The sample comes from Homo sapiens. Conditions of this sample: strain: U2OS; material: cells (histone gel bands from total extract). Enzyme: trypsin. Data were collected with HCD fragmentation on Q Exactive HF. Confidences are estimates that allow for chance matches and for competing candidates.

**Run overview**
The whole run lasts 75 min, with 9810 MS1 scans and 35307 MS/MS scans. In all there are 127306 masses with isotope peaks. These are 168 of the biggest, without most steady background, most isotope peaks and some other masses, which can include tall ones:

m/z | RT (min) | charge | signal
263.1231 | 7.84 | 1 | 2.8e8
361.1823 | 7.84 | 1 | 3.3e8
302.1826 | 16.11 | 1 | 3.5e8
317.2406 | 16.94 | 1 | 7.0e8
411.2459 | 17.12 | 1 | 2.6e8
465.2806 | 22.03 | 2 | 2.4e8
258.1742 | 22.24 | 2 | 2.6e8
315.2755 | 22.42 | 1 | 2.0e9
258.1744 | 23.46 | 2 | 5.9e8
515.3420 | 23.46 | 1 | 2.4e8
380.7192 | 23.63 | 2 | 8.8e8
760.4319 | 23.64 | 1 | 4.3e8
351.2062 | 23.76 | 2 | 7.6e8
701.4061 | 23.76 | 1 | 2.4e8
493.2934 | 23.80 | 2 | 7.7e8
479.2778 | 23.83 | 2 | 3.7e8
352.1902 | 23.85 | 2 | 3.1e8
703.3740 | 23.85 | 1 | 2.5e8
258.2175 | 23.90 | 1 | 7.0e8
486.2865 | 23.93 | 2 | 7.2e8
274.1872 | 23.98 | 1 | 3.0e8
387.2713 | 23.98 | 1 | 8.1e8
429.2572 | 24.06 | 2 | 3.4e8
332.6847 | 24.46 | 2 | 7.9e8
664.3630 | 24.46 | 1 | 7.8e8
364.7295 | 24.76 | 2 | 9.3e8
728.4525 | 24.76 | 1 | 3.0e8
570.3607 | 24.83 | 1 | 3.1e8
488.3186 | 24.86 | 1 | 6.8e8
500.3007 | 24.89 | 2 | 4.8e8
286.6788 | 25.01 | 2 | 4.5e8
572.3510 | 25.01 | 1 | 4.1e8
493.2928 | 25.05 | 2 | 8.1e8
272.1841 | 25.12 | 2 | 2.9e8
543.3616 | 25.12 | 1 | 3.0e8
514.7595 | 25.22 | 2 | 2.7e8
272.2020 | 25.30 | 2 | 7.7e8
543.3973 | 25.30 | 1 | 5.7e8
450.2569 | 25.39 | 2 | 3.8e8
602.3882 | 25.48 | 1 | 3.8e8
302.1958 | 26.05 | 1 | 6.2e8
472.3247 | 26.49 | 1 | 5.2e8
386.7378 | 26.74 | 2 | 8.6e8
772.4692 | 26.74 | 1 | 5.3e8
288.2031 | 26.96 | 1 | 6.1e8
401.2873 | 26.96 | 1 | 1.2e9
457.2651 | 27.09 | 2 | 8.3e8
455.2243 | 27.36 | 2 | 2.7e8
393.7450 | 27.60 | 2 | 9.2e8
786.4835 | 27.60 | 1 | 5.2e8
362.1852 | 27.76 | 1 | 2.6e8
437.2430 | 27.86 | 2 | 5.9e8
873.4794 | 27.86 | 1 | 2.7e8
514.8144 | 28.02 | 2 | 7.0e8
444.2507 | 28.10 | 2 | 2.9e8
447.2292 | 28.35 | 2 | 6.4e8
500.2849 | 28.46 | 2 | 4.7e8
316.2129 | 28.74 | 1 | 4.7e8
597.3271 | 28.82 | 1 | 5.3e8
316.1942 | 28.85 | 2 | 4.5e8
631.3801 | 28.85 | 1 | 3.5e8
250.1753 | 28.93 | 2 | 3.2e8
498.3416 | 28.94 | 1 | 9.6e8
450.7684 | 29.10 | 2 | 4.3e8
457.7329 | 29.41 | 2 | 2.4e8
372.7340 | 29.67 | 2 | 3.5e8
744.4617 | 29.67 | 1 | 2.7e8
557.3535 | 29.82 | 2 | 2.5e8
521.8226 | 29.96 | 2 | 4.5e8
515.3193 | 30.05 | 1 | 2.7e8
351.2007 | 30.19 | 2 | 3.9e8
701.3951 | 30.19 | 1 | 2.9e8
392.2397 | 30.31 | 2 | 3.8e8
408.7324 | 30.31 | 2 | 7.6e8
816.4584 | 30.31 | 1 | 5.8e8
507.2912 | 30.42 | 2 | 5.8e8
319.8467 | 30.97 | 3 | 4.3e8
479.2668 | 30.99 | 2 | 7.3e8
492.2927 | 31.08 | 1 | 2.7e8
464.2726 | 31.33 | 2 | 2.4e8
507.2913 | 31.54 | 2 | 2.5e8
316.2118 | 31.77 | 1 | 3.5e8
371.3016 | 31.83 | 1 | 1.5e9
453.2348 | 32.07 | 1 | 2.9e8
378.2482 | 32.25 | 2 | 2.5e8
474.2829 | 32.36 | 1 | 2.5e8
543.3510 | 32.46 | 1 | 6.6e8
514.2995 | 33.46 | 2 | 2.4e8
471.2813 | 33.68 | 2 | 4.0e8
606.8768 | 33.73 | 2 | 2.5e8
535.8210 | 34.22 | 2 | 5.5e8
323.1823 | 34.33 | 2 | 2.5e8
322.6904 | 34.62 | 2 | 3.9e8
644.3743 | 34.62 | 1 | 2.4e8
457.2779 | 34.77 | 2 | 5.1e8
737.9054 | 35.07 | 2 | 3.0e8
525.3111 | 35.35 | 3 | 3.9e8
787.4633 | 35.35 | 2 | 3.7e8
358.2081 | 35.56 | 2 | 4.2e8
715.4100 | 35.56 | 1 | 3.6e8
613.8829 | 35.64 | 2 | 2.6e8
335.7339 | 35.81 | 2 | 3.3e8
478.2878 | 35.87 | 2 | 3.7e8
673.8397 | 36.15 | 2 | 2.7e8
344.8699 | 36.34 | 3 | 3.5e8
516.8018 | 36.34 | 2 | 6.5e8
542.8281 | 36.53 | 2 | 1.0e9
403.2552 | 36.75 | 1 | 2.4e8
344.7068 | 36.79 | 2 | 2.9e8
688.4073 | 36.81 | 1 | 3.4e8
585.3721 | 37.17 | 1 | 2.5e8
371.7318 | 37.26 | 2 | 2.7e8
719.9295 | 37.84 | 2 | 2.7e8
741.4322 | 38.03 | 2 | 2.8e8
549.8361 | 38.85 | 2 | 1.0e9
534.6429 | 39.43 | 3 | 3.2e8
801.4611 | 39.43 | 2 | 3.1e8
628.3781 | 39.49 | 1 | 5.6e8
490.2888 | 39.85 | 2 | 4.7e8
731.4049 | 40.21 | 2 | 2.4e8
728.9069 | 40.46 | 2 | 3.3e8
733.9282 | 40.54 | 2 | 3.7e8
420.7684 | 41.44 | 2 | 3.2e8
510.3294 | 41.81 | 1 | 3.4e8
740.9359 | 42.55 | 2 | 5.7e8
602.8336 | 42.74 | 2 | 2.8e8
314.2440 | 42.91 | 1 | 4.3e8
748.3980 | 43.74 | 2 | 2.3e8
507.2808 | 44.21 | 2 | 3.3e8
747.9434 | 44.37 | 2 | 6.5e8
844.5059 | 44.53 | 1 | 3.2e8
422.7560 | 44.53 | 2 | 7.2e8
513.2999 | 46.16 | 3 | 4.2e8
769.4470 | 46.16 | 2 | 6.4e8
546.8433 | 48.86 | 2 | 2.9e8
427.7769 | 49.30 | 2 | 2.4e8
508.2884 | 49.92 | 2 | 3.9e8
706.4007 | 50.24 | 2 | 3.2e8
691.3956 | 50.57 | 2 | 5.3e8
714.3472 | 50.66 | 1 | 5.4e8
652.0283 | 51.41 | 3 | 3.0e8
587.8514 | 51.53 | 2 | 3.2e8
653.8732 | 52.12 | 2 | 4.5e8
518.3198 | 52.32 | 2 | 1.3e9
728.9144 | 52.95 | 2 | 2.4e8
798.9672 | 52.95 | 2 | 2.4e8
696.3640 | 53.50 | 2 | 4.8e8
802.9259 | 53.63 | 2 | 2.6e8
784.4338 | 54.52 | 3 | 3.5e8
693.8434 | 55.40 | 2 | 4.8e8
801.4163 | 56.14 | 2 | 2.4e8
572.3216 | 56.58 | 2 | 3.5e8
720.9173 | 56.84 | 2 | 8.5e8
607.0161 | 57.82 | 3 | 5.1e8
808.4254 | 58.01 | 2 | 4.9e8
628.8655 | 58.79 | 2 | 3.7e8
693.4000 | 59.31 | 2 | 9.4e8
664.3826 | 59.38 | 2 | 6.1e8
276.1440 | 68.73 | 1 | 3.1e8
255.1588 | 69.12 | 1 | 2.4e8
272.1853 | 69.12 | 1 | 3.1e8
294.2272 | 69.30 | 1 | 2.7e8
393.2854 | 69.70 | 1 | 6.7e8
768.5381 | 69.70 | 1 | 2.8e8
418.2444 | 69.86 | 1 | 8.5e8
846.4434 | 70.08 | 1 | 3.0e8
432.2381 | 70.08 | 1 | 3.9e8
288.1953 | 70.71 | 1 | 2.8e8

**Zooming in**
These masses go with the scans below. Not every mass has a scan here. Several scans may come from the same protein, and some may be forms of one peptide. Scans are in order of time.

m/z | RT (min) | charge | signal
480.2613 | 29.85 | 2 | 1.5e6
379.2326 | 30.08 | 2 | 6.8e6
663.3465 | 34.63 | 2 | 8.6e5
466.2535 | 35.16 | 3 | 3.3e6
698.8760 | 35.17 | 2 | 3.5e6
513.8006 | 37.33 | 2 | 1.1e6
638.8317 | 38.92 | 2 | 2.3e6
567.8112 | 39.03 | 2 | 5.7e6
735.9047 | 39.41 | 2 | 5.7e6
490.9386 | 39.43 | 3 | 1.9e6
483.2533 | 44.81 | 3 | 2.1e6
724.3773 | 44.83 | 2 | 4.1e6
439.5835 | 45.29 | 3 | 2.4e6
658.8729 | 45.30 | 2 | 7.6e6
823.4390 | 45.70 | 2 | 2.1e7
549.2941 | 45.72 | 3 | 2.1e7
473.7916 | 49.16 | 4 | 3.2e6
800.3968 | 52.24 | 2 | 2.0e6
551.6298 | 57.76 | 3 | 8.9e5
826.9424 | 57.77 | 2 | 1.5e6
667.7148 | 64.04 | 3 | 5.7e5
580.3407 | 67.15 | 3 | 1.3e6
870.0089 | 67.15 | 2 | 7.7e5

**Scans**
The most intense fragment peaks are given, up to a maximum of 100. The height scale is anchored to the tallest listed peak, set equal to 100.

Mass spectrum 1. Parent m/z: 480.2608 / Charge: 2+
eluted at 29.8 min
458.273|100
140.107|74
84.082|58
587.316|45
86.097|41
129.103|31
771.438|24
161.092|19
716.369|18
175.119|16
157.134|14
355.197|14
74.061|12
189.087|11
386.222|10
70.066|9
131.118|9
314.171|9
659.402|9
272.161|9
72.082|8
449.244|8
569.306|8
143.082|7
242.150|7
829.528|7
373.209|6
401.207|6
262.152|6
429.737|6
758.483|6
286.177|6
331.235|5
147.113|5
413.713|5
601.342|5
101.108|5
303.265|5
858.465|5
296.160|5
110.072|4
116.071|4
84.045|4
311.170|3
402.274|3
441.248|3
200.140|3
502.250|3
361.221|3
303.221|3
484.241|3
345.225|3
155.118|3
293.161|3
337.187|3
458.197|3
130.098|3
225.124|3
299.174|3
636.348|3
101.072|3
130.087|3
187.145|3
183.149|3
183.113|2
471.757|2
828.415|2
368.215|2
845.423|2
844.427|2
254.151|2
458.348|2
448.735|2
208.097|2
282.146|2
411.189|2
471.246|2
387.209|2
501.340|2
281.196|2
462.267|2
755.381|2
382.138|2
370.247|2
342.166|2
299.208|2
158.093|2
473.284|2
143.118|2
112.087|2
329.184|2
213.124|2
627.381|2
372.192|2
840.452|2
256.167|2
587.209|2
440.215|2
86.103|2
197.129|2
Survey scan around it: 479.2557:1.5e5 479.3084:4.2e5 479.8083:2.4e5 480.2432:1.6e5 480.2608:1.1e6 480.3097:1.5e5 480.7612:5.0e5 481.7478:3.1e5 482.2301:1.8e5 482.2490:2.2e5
Peptide matches:
* TSK[Propionyl]EPVSR (probable)
Labelled peaks:
70.066: imm(P)
72.082: imm(V)
74.061: a1
84.045: imm(E-H2O)
112.087: imm(R-NH3)
158.093: y1-NH3
161.092: a2
175.119: y1
189.087: b2
262.152: y2
355.197: b3-H2O
361.221: y3
373.209: b3
386.222: y6^2
401.207: int. SK[Propionyl]E
429.737: y7^2
441.248: y4-NH3
458.273: y4
484.241: b4-H2O
502.250: b4
569.306: y5-H2O
587.316: y5
771.438: y6
840.452: y7-H2O
858.465: y7

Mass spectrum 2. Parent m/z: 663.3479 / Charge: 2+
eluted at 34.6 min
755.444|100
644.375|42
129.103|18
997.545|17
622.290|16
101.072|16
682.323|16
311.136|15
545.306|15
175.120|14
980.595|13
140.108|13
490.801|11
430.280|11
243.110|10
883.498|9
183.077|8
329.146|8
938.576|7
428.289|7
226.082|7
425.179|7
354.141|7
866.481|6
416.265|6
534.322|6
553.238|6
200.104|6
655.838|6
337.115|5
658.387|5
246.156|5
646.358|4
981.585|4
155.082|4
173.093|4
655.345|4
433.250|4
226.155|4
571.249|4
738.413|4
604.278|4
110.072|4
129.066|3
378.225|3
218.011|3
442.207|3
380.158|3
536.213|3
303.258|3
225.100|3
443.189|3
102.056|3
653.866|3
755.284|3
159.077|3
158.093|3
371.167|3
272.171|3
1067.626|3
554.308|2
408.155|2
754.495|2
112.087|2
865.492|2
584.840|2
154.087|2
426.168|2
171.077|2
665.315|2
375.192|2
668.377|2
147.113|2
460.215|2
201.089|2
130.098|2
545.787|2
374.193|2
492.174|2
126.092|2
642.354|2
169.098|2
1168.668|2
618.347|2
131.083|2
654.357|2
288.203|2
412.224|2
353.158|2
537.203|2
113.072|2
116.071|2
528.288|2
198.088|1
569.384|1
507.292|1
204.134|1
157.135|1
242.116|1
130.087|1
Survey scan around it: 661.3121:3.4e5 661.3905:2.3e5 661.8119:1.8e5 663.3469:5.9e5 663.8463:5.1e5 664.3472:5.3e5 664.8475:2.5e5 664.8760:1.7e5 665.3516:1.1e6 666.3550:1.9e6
Peptide matches:
* EAQNQPIDK[Propionyl]AR (probable)
Labelled peaks:
101.072: imm(Q)
102.056: a1
112.087: imm(R-NH3)
158.093: y1-NH3
173.093: a2
175.120: y1
183.077: b2-H2O
200.104: int. AQ
201.089: b2
243.110: int. QN
246.156: y2
311.136: b3-H2O
329.146: b3
371.167: int. QNQ
378.225: y6^2
425.179: b4-H2O
426.168: b4-NH3
430.280: y3
433.250: y7-H2O^2
442.207: int. AQNQ
443.189: b4
545.306: y4
553.238: b5-H2O
571.249: b5
658.387: y5
738.413: y6-NH3
755.444: y6
865.492: y7-H2O
866.481: y7-NH3
883.498: y7
997.545: y8

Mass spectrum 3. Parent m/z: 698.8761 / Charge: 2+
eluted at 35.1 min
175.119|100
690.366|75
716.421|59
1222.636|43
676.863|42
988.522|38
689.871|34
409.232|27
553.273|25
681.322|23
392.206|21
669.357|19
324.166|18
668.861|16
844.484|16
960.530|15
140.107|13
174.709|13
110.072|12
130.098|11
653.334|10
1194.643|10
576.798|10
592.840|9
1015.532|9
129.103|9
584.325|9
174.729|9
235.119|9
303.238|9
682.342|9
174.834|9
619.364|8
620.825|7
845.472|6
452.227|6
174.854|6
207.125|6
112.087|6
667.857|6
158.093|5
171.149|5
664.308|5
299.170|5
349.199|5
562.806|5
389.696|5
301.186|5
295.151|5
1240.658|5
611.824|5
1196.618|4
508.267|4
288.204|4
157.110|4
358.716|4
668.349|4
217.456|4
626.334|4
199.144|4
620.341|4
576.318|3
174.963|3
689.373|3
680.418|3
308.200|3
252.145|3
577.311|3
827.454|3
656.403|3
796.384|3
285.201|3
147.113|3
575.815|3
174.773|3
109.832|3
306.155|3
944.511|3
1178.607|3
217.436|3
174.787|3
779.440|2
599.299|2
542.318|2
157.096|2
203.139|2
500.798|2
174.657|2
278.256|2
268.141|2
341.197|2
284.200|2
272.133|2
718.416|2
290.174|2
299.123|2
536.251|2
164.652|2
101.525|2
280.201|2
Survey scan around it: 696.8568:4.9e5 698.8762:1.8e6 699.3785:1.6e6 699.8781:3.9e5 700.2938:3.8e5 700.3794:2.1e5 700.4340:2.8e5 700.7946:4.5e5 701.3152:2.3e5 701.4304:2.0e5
Peptide matches:
* [Gln->pyro-Glu]-QTPSRQPPLPHR (confident)
Labelled peaks:
110.072: imm(H)
112.087: imm(R-NH3)
157.110: y1-H2O
158.093: y1-NH3
175.119: y1
207.125: int. PH-CO
235.119: int. PH
295.151: y2-NH3
308.200: int. PPL
341.197: int. PSR
358.716: y6^2
389.696: b7^2
392.206: y3-NH3
409.232: y3
500.798: y8^2
536.251: b5-NH3
553.273: b5
584.325: y10-NH3^2
592.840: y10^2
611.824: b11^2
619.364: y5
653.334: a6
664.308: b6-NH3
681.322: b6
689.871: precursor-H2O^2
690.366: precursor-NH3^2
716.421: y6
827.454: y7-NH3
844.484: y7
960.530: a9
988.522: b9
1194.643: a11
1222.636: b11

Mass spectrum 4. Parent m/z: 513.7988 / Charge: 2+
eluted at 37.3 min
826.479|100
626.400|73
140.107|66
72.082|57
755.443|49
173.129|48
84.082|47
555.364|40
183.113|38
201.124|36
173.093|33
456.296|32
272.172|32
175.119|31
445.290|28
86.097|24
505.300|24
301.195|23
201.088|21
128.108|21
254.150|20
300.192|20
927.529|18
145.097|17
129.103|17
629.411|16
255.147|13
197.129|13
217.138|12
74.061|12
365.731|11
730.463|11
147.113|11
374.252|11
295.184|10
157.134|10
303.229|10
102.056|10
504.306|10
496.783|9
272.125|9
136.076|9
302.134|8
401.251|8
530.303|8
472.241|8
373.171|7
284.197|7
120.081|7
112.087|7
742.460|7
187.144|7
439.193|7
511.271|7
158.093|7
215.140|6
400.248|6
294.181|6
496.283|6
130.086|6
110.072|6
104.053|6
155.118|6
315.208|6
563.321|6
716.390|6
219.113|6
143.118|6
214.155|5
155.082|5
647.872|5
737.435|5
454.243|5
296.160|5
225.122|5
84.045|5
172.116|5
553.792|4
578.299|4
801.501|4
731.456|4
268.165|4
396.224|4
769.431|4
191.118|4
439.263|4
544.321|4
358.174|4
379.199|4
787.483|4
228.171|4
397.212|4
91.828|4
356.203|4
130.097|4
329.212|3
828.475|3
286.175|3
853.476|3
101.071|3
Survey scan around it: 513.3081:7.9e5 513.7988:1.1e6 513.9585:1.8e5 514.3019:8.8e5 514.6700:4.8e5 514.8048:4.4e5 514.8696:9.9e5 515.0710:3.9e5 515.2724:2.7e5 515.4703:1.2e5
Peptide matches:
* VTAEAVK[Propionyl]PR (probable)
Labelled peaks:
72.082: imm(V)
74.061: imm(T)
84.045: imm(E-H2O)
102.056: imm(E)
112.087: imm(R-NH3)
145.097: int. TA-CO
155.082: int. TA-H2O
158.093: y1-NH3
173.093: int. TA
173.129: a2
175.119: y1
183.113: b2-H2O
201.088: int. AE
201.124: b2
254.150: b3-H2O
255.147: y2-NH3
272.125: int. AEA
272.172: y2
284.197: int. VK[Propionyl]
302.134: int. TAE
373.171: int. TAEA
439.263: y3-NH3
456.296: y3
472.241: b5
555.364: y4
626.400: y5
737.435: y6-H2O
826.479: y7
927.529: y8

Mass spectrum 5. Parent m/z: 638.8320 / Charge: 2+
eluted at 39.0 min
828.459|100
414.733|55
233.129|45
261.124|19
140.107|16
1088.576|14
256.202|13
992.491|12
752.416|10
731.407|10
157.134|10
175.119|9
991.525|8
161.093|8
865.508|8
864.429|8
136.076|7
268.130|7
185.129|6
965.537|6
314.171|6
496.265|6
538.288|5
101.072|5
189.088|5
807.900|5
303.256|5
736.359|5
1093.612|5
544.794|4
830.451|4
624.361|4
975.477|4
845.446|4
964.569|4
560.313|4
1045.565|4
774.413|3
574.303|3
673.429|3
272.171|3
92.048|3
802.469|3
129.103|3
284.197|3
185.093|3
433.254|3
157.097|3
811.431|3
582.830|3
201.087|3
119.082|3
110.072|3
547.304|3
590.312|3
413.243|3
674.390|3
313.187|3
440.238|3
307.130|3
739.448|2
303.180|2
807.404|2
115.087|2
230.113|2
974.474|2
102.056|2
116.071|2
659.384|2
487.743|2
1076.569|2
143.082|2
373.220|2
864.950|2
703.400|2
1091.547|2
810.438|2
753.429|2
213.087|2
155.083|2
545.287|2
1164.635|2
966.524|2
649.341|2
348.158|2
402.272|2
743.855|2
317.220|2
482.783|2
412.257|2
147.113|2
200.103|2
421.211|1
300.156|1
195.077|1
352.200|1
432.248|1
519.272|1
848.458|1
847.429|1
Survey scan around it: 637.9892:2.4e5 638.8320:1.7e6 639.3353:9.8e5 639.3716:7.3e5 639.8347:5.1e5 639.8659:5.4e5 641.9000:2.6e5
Peptide matches:
* TSPYPGSK[Propionyl]VER (probable)
Labelled peaks:
102.056: imm(E)
136.076: imm(Y)
155.083: int. PG
157.097: int. SP-CO
161.093: a2
175.119: y1
185.093: int. SP
189.088: b2
233.129: int. PY-CO
256.202: int. K[Propionyl]V-CO
261.124: int. PY
268.130: b3-H2O
284.197: int. K[Propionyl]V
348.158: int. SPY
413.243: int. K[Propionyl]VE
414.733: y7^2
496.265: y8^2
544.794: y9^2
674.390: y5
731.407: y6
811.431: y7-NH3
828.459: y7
991.525: y8
1088.576: y9

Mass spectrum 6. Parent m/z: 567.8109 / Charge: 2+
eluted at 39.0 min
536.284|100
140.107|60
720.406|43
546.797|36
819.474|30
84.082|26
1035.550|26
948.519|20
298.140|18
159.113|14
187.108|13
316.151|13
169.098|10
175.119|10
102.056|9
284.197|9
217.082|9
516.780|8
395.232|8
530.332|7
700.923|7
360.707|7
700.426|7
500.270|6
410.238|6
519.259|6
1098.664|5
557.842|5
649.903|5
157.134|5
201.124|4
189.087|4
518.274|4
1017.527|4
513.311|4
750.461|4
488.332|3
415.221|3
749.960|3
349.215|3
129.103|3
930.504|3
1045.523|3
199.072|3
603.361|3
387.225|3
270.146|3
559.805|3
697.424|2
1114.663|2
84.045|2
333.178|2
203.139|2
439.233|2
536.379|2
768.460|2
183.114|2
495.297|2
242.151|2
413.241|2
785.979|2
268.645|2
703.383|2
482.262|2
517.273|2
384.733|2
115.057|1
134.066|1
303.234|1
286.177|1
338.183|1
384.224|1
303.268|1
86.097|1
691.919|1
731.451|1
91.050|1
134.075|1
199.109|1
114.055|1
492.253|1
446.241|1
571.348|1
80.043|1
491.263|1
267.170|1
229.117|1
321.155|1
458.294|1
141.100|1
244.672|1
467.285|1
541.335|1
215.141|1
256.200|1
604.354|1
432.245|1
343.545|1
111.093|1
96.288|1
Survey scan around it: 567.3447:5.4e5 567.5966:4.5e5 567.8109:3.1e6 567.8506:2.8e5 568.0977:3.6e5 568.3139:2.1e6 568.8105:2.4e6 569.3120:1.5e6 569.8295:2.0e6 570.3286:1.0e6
Peptide matches:
* VSEVK[Propionyl]PTYR (probable)
Labelled peaks:
84.045: imm(E-H2O)
102.056: imm(E)
159.113: a2
169.098: b2-H2O
175.119: y1
187.108: b2
189.087: int. SE-CO
199.072: int. SE-H2O
199.109: int. PT
201.124: int. EV-CO
217.082: int. SE
229.117: int. EV
256.200: int. VK[Propionyl]-CO
268.645: y4^2
284.197: int. VK[Propionyl]
298.140: b3-H2O
316.151: b3
321.155: y2-NH3
338.183: y2
360.707: y5^2
387.225: a4
395.232: int. EVK[Propionyl]-H2O
410.238: y6^2
413.241: int. EVK[Propionyl]
415.221: b4
439.233: y3
500.270: int. SEVK[Propionyl]
518.274: y8^2
519.259: y4-NH3
536.284: y4
703.383: y5-NH3
720.406: y5
819.474: y6
930.504: y7-H2O
948.519: y7
1035.550: y8

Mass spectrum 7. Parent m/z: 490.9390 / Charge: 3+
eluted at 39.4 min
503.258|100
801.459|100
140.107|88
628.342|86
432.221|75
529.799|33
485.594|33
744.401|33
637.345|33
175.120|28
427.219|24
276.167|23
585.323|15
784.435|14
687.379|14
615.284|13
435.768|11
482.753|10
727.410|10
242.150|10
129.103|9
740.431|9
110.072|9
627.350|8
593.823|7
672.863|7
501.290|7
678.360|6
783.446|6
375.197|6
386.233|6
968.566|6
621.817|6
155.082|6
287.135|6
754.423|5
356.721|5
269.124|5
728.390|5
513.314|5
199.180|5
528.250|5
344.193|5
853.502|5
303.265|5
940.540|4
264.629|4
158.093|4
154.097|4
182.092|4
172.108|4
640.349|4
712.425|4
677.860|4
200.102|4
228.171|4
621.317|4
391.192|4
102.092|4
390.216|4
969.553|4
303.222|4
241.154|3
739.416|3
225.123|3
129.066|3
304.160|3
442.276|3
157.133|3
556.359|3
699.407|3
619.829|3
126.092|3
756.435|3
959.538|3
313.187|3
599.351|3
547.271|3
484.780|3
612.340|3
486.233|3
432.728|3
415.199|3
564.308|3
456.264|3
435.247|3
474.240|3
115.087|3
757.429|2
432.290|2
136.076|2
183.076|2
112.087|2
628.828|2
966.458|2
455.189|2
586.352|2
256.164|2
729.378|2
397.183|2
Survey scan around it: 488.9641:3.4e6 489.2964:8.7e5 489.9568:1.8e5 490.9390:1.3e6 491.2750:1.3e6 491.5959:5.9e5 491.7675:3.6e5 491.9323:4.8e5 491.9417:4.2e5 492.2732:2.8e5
Peptide matches:
* TRLAADVGK[Propionyl]AGAER (probable)
Labelled peaks:
112.087: imm(R-NH3)
158.093: y1-NH3
175.120: y1
200.102: int. AGA
256.164: int. LAA
287.135: y2-NH3
304.160: y2
313.187: int. GK[Propionyl]A
344.193: y6^2
375.197: y3
415.199: y4-NH3
432.221: y4
442.276: b4
484.780: b9^2
486.233: y5-NH3
503.258: y5
513.314: b5
628.342: b6
687.379: y6
727.410: b7
744.401: y7
756.435: a8
784.435: b8

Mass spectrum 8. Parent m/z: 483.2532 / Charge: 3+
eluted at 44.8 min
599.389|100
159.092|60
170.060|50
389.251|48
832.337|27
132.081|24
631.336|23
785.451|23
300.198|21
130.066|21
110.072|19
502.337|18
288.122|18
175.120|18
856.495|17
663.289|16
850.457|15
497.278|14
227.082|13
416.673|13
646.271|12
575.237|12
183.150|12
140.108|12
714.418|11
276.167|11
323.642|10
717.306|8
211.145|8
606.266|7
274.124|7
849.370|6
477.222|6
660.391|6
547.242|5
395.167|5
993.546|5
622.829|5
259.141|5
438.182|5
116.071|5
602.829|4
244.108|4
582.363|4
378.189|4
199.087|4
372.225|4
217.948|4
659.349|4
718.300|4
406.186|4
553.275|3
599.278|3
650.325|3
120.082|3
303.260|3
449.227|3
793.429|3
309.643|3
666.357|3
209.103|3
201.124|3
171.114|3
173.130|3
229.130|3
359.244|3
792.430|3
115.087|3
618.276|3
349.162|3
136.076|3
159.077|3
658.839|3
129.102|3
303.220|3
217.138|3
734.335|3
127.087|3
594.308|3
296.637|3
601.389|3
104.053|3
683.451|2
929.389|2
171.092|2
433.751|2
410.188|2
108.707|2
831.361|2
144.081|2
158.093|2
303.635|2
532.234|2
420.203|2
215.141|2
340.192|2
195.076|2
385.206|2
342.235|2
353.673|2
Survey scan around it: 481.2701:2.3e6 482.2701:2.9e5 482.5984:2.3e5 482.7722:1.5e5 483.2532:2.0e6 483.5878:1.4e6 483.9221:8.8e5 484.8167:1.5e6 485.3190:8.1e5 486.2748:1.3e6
Peptide matches:
* WGPNHAADPIITR (confident)
Labelled peaks:
110.072: imm(H)
158.093: y1-NH3
159.092: imm(W)
175.120: y1
183.150: int. PI-CO
209.103: int. HA
211.145: int. PI
215.141: int. IT
244.108: b2
259.141: y2-NH3
276.167: y2
288.122: b5-NH3^2
296.637: b5^2
300.198: y5^2
323.642: b6-NH3^2
349.162: int. PNH
372.225: y3-NH3
389.251: y3
395.167: int. HAAD
406.186: int. GPNH
416.673: b8-NH3^2
438.182: b4-NH3
497.278: y9^2
502.337: y4
575.237: b5-NH3
582.363: y5-NH3
594.308: y11-NH3^2
599.389: y5
602.829: y11^2
606.266: int. PNHAAD
622.829: y12-NH3^2
631.336: y12^2
646.271: b6-NH3
714.418: y6
717.306: b7-NH3
734.335: b7
785.451: y7
831.361: b8-H2O
832.337: b8-NH3
849.370: b8
856.495: y8
929.389: b9-NH3
993.546: y9

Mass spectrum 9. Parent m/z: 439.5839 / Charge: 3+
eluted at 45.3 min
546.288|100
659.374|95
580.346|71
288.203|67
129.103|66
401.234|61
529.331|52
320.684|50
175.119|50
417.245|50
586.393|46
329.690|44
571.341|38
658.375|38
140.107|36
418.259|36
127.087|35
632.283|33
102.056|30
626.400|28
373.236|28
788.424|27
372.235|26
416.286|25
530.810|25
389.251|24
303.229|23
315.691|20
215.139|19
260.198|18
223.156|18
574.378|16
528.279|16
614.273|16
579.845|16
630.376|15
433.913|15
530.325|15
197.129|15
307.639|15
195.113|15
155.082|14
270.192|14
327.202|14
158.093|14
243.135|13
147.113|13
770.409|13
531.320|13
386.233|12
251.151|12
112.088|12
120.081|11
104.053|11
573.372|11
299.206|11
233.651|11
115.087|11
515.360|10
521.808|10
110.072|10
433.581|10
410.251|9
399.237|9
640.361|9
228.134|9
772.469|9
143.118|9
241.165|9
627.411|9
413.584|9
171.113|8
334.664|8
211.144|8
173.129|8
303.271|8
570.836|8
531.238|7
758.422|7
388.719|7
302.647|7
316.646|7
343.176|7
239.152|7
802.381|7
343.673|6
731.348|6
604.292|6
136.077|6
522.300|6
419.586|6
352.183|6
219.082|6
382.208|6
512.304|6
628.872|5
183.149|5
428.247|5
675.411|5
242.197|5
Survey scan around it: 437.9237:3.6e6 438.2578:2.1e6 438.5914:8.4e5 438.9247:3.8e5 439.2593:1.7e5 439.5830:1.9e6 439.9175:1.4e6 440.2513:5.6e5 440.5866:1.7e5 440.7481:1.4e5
Peptide matches:
* RLMKELEEIR (confident)
Labelled peaks:
102.056: imm(E)
104.053: imm(M)
112.088: imm(R-NH3)
127.087: b2-NH3^2
158.093: y1-NH3
175.119: y1
215.139: int. EL-CO
242.197: a2
243.135: int. EL
270.192: b2
288.203: y2
320.684: b5-H2O^2
329.690: b5^2
373.236: a3
386.233: b6^2
399.237: y3-H2O
401.234: b3
417.245: y3
433.581: precursor-H2O^3
433.913: precursor-NH3^3
512.304: b4-NH3
528.279: y4-H2O
529.331: b4
546.288: y4
630.376: a5
640.361: b5-H2O
658.375: b5
659.374: y5
770.409: y6-H2O
788.424: y6

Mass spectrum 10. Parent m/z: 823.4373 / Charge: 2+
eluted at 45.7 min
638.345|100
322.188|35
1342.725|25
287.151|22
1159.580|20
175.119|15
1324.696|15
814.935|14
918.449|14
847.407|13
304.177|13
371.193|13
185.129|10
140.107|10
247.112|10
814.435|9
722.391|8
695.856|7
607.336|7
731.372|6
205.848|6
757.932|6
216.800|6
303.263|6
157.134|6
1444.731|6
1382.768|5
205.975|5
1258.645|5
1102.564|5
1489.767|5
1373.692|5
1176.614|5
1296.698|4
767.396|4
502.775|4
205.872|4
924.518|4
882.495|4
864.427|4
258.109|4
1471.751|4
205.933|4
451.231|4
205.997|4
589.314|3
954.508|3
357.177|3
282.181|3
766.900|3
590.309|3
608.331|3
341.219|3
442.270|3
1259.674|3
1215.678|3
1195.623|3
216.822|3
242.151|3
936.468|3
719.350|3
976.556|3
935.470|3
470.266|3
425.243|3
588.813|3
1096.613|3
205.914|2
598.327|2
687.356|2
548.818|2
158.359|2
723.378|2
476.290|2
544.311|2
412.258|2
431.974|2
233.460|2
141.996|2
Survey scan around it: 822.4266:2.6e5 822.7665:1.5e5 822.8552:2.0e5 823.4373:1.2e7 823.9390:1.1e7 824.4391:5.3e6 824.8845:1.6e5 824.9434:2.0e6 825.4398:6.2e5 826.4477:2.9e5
Peptide matches:
* LAADVGK[Propionyl]AGAEREFR (probable)
Labelled peaks:
157.134: a2
175.119: y1
185.129: b2
242.151: int. GK[Propionyl]
258.109: int. AAD
304.177: y2-H2O
322.188: y2
341.219: int. VGK[Propionyl]
357.177: int. AADV
371.193: b4
412.258: int. VGK[Propionyl]A
442.270: a5
451.231: y3
470.266: b5
588.813: y10^2
589.314: y4-H2O
590.309: y4-NH3
598.327: b12^2
607.336: y4
638.345: y11^2
687.356: y12-NH3^2
695.856: y12^2
719.350: y5-NH3
731.372: y13^2
766.900: y14^2
767.396: y14^2+i
814.435: precursor-H2O^2
814.935: precursor-NH3^2
847.407: y7-NH3
864.427: y7
918.449: y8-NH3
935.470: y8
936.468: y8+i
1102.564: y9-NH3
1159.580: y10-NH3
1176.614: y10
1195.623: b12
1258.645: y11-NH3
1296.698: a13
1324.696: b13
1373.692: y12-NH3
1444.731: y13-NH3
1471.751: b14

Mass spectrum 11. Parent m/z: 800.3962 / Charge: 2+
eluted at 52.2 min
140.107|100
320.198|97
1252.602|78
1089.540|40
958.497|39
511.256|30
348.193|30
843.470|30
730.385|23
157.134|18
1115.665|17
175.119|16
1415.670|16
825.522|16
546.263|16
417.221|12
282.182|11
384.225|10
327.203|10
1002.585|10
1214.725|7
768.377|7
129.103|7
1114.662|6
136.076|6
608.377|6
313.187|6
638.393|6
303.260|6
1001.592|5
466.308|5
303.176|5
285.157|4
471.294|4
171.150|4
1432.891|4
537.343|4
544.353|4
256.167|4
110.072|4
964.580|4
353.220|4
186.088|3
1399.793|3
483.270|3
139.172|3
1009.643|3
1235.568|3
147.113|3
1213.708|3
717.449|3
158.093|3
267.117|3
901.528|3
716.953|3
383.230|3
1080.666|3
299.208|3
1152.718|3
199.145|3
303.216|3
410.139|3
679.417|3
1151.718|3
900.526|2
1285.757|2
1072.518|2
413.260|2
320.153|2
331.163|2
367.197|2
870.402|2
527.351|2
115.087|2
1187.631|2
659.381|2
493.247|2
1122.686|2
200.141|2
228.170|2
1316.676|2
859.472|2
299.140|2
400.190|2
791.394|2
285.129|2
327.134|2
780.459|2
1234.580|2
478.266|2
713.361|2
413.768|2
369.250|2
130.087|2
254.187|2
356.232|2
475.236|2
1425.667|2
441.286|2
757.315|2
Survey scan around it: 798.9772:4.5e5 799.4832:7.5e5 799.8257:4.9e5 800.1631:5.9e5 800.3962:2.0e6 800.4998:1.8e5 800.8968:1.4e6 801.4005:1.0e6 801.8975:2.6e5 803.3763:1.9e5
Peptide matches:
* K[Propionyl]YYMDLK[Propionyl]ENQR (probable)
Labelled peaks:
136.076: imm(Y)
157.134: a1
158.093: y1-NH3
175.119: y1
299.140: int. YY-CO
303.176: y2
320.198: a2
327.134: int. YY
331.163: b2-NH3
348.193: b2
410.139: int. YMD
417.221: y3
493.247: b3-H2O
511.256: b3
546.263: y4
713.361: y5-NH3
730.385: y5
791.394: precursor-H2O^2
843.470: y6
870.402: b6
958.497: y7
1072.518: y8-NH3
1089.540: y8
1234.580: y9-H2O
1235.568: y9-NH3
1252.602: y9
1415.670: y10
1425.667: b10

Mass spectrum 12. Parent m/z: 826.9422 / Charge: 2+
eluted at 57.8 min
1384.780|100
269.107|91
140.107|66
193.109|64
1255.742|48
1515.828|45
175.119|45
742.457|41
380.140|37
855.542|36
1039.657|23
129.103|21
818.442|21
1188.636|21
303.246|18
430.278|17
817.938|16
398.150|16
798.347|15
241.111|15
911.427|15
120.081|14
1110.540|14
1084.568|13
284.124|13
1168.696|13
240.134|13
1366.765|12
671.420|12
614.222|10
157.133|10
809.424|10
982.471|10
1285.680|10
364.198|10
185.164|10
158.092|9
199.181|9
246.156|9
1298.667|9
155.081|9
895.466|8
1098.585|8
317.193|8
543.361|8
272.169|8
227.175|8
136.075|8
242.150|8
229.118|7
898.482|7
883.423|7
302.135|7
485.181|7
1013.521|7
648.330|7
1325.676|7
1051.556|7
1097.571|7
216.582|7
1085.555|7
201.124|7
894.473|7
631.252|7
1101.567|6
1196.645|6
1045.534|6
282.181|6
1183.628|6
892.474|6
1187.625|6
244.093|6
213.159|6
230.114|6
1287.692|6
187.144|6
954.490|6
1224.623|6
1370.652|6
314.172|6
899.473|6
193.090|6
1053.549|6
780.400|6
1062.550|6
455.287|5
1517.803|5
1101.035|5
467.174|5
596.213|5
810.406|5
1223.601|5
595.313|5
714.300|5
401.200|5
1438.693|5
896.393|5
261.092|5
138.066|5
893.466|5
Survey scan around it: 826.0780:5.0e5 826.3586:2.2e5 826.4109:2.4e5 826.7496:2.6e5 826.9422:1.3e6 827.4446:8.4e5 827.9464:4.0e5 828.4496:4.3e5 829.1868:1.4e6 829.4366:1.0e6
Peptide matches:
* HMESEK[Propionyl]LAQILAAR (probable)
Labelled peaks:
158.092: y1-NH3
175.119: y1
199.181: int. IL-CO
227.175: int. IL
241.111: a2
242.150: int. QI
246.156: y2
261.092: int. ME
269.107: b2
314.172: int. EK[Propionyl]
317.193: y3
380.140: b3-H2O
398.150: b3
401.200: int. SEK[Propionyl]
430.278: y4
467.174: b4-H2O
485.181: b4
543.361: y5
596.213: b5-H2O
614.222: b5
671.420: y6
742.457: y7
798.347: b6
817.938: precursor-H2O^2
818.442: precursor-H2O^2+i
855.542: y8
911.427: b7
982.471: b8
1039.657: y9
1168.696: y10
1223.601: b10
1255.742: y11
1366.765: y12-H2O
1384.780: y12
1515.828: y13

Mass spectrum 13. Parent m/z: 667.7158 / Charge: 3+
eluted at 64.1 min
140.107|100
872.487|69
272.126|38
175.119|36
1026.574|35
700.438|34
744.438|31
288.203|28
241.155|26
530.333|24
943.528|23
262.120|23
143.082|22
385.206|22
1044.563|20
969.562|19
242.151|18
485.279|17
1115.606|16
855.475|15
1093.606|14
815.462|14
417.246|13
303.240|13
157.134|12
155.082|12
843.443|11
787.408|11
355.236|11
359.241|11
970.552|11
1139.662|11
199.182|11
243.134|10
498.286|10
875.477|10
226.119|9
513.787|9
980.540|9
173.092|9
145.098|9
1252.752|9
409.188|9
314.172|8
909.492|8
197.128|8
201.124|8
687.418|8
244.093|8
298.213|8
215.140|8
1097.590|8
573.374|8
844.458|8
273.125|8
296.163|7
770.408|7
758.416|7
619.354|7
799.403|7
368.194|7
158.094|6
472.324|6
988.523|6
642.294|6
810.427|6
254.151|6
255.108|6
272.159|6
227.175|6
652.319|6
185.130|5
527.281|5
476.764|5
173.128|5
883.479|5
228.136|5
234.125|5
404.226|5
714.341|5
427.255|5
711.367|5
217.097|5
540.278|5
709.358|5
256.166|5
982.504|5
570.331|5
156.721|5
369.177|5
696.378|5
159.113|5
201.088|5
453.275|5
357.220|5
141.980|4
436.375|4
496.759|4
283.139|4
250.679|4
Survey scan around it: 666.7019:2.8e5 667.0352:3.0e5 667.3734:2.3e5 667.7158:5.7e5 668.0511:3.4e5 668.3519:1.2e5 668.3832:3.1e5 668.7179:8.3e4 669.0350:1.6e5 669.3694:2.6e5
Peptide matches:
* FNFVGK[Propionyl]ILGPQGNTIK[Propionyl]R (probable)
Labelled peaks:
158.094: y1-NH3
175.119: y1
234.125: a2
262.120: b2
283.139: int. GPQ
355.236: int. GK[Propionyl]I
359.241: y2
409.188: b3
472.324: y3
476.764: y8-NH3^2
485.279: y8^2
513.787: y9^2
570.331: y10^2
573.374: y4
687.418: y5
744.438: y6
855.475: y7-NH3
872.487: y7
1026.574: y9
1139.662: y10
1252.752: y11

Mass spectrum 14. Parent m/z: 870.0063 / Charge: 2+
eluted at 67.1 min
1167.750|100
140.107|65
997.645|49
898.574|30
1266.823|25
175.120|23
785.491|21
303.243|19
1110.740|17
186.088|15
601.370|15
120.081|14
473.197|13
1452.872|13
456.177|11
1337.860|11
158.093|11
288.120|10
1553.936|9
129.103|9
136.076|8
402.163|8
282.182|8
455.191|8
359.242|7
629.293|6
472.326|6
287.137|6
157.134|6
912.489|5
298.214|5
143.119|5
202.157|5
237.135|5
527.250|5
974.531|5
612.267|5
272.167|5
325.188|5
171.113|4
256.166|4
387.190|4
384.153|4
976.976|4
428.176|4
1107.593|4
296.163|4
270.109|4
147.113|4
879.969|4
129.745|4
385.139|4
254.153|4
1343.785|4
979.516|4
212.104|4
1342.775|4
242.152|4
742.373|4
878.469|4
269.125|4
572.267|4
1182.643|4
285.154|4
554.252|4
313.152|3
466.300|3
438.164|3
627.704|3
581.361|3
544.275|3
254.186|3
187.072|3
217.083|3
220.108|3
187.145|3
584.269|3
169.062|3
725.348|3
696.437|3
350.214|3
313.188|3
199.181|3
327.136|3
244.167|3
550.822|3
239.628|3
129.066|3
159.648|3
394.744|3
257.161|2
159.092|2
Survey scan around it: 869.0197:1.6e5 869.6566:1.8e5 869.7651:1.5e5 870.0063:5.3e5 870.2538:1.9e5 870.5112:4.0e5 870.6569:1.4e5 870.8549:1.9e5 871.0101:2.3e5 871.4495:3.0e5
Peptide matches:
* NATDAVGIVLK[Propionyl]ELK[Propionyl]R (probable)
Labelled peaks:
143.119: int. AV-CO
158.093: a2
169.062: b2-NH3
171.113: int. AV
175.120: y1
186.088: b2
187.072: int. DA
217.083: int. TD
269.125: b3-H2O
270.109: b3-NH3
287.137: b3
288.120: int. ATD
298.214: int. LK[Propionyl]
359.242: y2
384.153: b4-H2O
385.139: b4-NH3
387.190: int. TDAV
402.163: b4
455.191: b5-H2O
456.177: b5-NH3
472.326: y3
473.197: b5
544.275: a6
554.252: b6-H2O
572.267: b6
601.370: y4
612.267: b7-NH3
629.293: b7
725.348: b8-NH3
742.373: b8
785.491: y5
898.574: y6
997.645: y7
1110.740: y8
1167.750: y9
1266.823: y10
1337.860: y11
1452.872: y12
1553.936: y13

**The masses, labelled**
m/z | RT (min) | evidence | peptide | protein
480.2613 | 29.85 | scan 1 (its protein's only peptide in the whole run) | TSK[Propionyl]EPVSR | AP2A1 (rests on one peptide)
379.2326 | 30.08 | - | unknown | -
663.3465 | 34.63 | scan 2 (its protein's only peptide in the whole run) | EAQNQPIDK[Propionyl]AR | CSTF3 (rests on one peptide)
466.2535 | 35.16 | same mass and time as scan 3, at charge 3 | [Gln->pyro-Glu]-QTPSRQPPLPHR | KHDRBS1
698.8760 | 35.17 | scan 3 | [Gln->pyro-Glu]-QTPSRQPPLPHR | KHDRBS1
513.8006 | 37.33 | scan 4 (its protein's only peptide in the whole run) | VTAEAVK[Propionyl]PR | LRRC42 (rests on one peptide)
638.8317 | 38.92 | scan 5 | TSPYPGSK[Propionyl]VER | NUDT9
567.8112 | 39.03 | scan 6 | VSEVK[Propionyl]PTYR | PURA
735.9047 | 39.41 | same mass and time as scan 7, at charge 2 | TRLAADVGK[Propionyl]AGAER | SLC25A5
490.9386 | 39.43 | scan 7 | TRLAADVGK[Propionyl]AGAER | SLC25A5
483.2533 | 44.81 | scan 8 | WGPNHAADPIITR | NUDT9
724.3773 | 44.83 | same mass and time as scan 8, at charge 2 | WGPNHAADPIITR | NUDT9
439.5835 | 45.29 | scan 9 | RLMKELEEIR | UBE2L3 (or a close relative)
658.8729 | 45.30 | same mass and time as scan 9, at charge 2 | RLMKELEEIR | UBE2L3 (or a close relative)
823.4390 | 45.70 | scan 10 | LAADVGK[Propionyl]AGAEREFR | SLC25A5
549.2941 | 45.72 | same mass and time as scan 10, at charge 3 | LAADVGK[Propionyl]AGAEREFR | SLC25A5
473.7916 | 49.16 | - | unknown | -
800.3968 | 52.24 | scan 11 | K[Propionyl]YYMDLK[Propionyl]ENQR | PURA
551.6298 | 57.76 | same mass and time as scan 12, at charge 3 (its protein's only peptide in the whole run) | HMESEK[Propionyl]LAQILAAR | OTUD6B (rests on one peptide)
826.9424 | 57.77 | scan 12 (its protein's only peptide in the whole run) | HMESEK[Propionyl]LAQILAAR | OTUD6B (rests on one peptide)
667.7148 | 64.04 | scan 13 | FNFVGK[Propionyl]ILGPQGNTIK[Propionyl]R | KHDRBS1
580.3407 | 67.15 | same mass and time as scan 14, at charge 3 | NATDAVGIVLK[Propionyl]ELK[Propionyl]R | DAP3
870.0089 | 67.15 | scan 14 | NATDAVGIVLK[Propionyl]ELK[Propionyl]R | DAP3

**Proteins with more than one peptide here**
- Scans 3 and 13: 2 peptides of KH domain-containing, RNA-binding, signal transduction-associated protein 1 (KHDRBS1, Q07666). These scans cover residues 32-43 and 170-186 of its 443 residues.
- Scans 5 and 8: 2 peptides of ADP-ribose pyrophosphatase, mitochondrial (NUDT9, Q9BW91). These scans cover residues 67-77 and 165-177 of its 350 residues.
- Scans 6 and 11: 2 peptides of Transcriptional activator protein Pur-alpha (PURA, Q00577). These scans cover residues 154-164 and 246-254 of its 322 residues.
- Scans 7 and 10: 2 peptides of ADP/ATP translocase 2 (SLC25A5, P05141). These scans cover residues 139-155 of its 298 residues.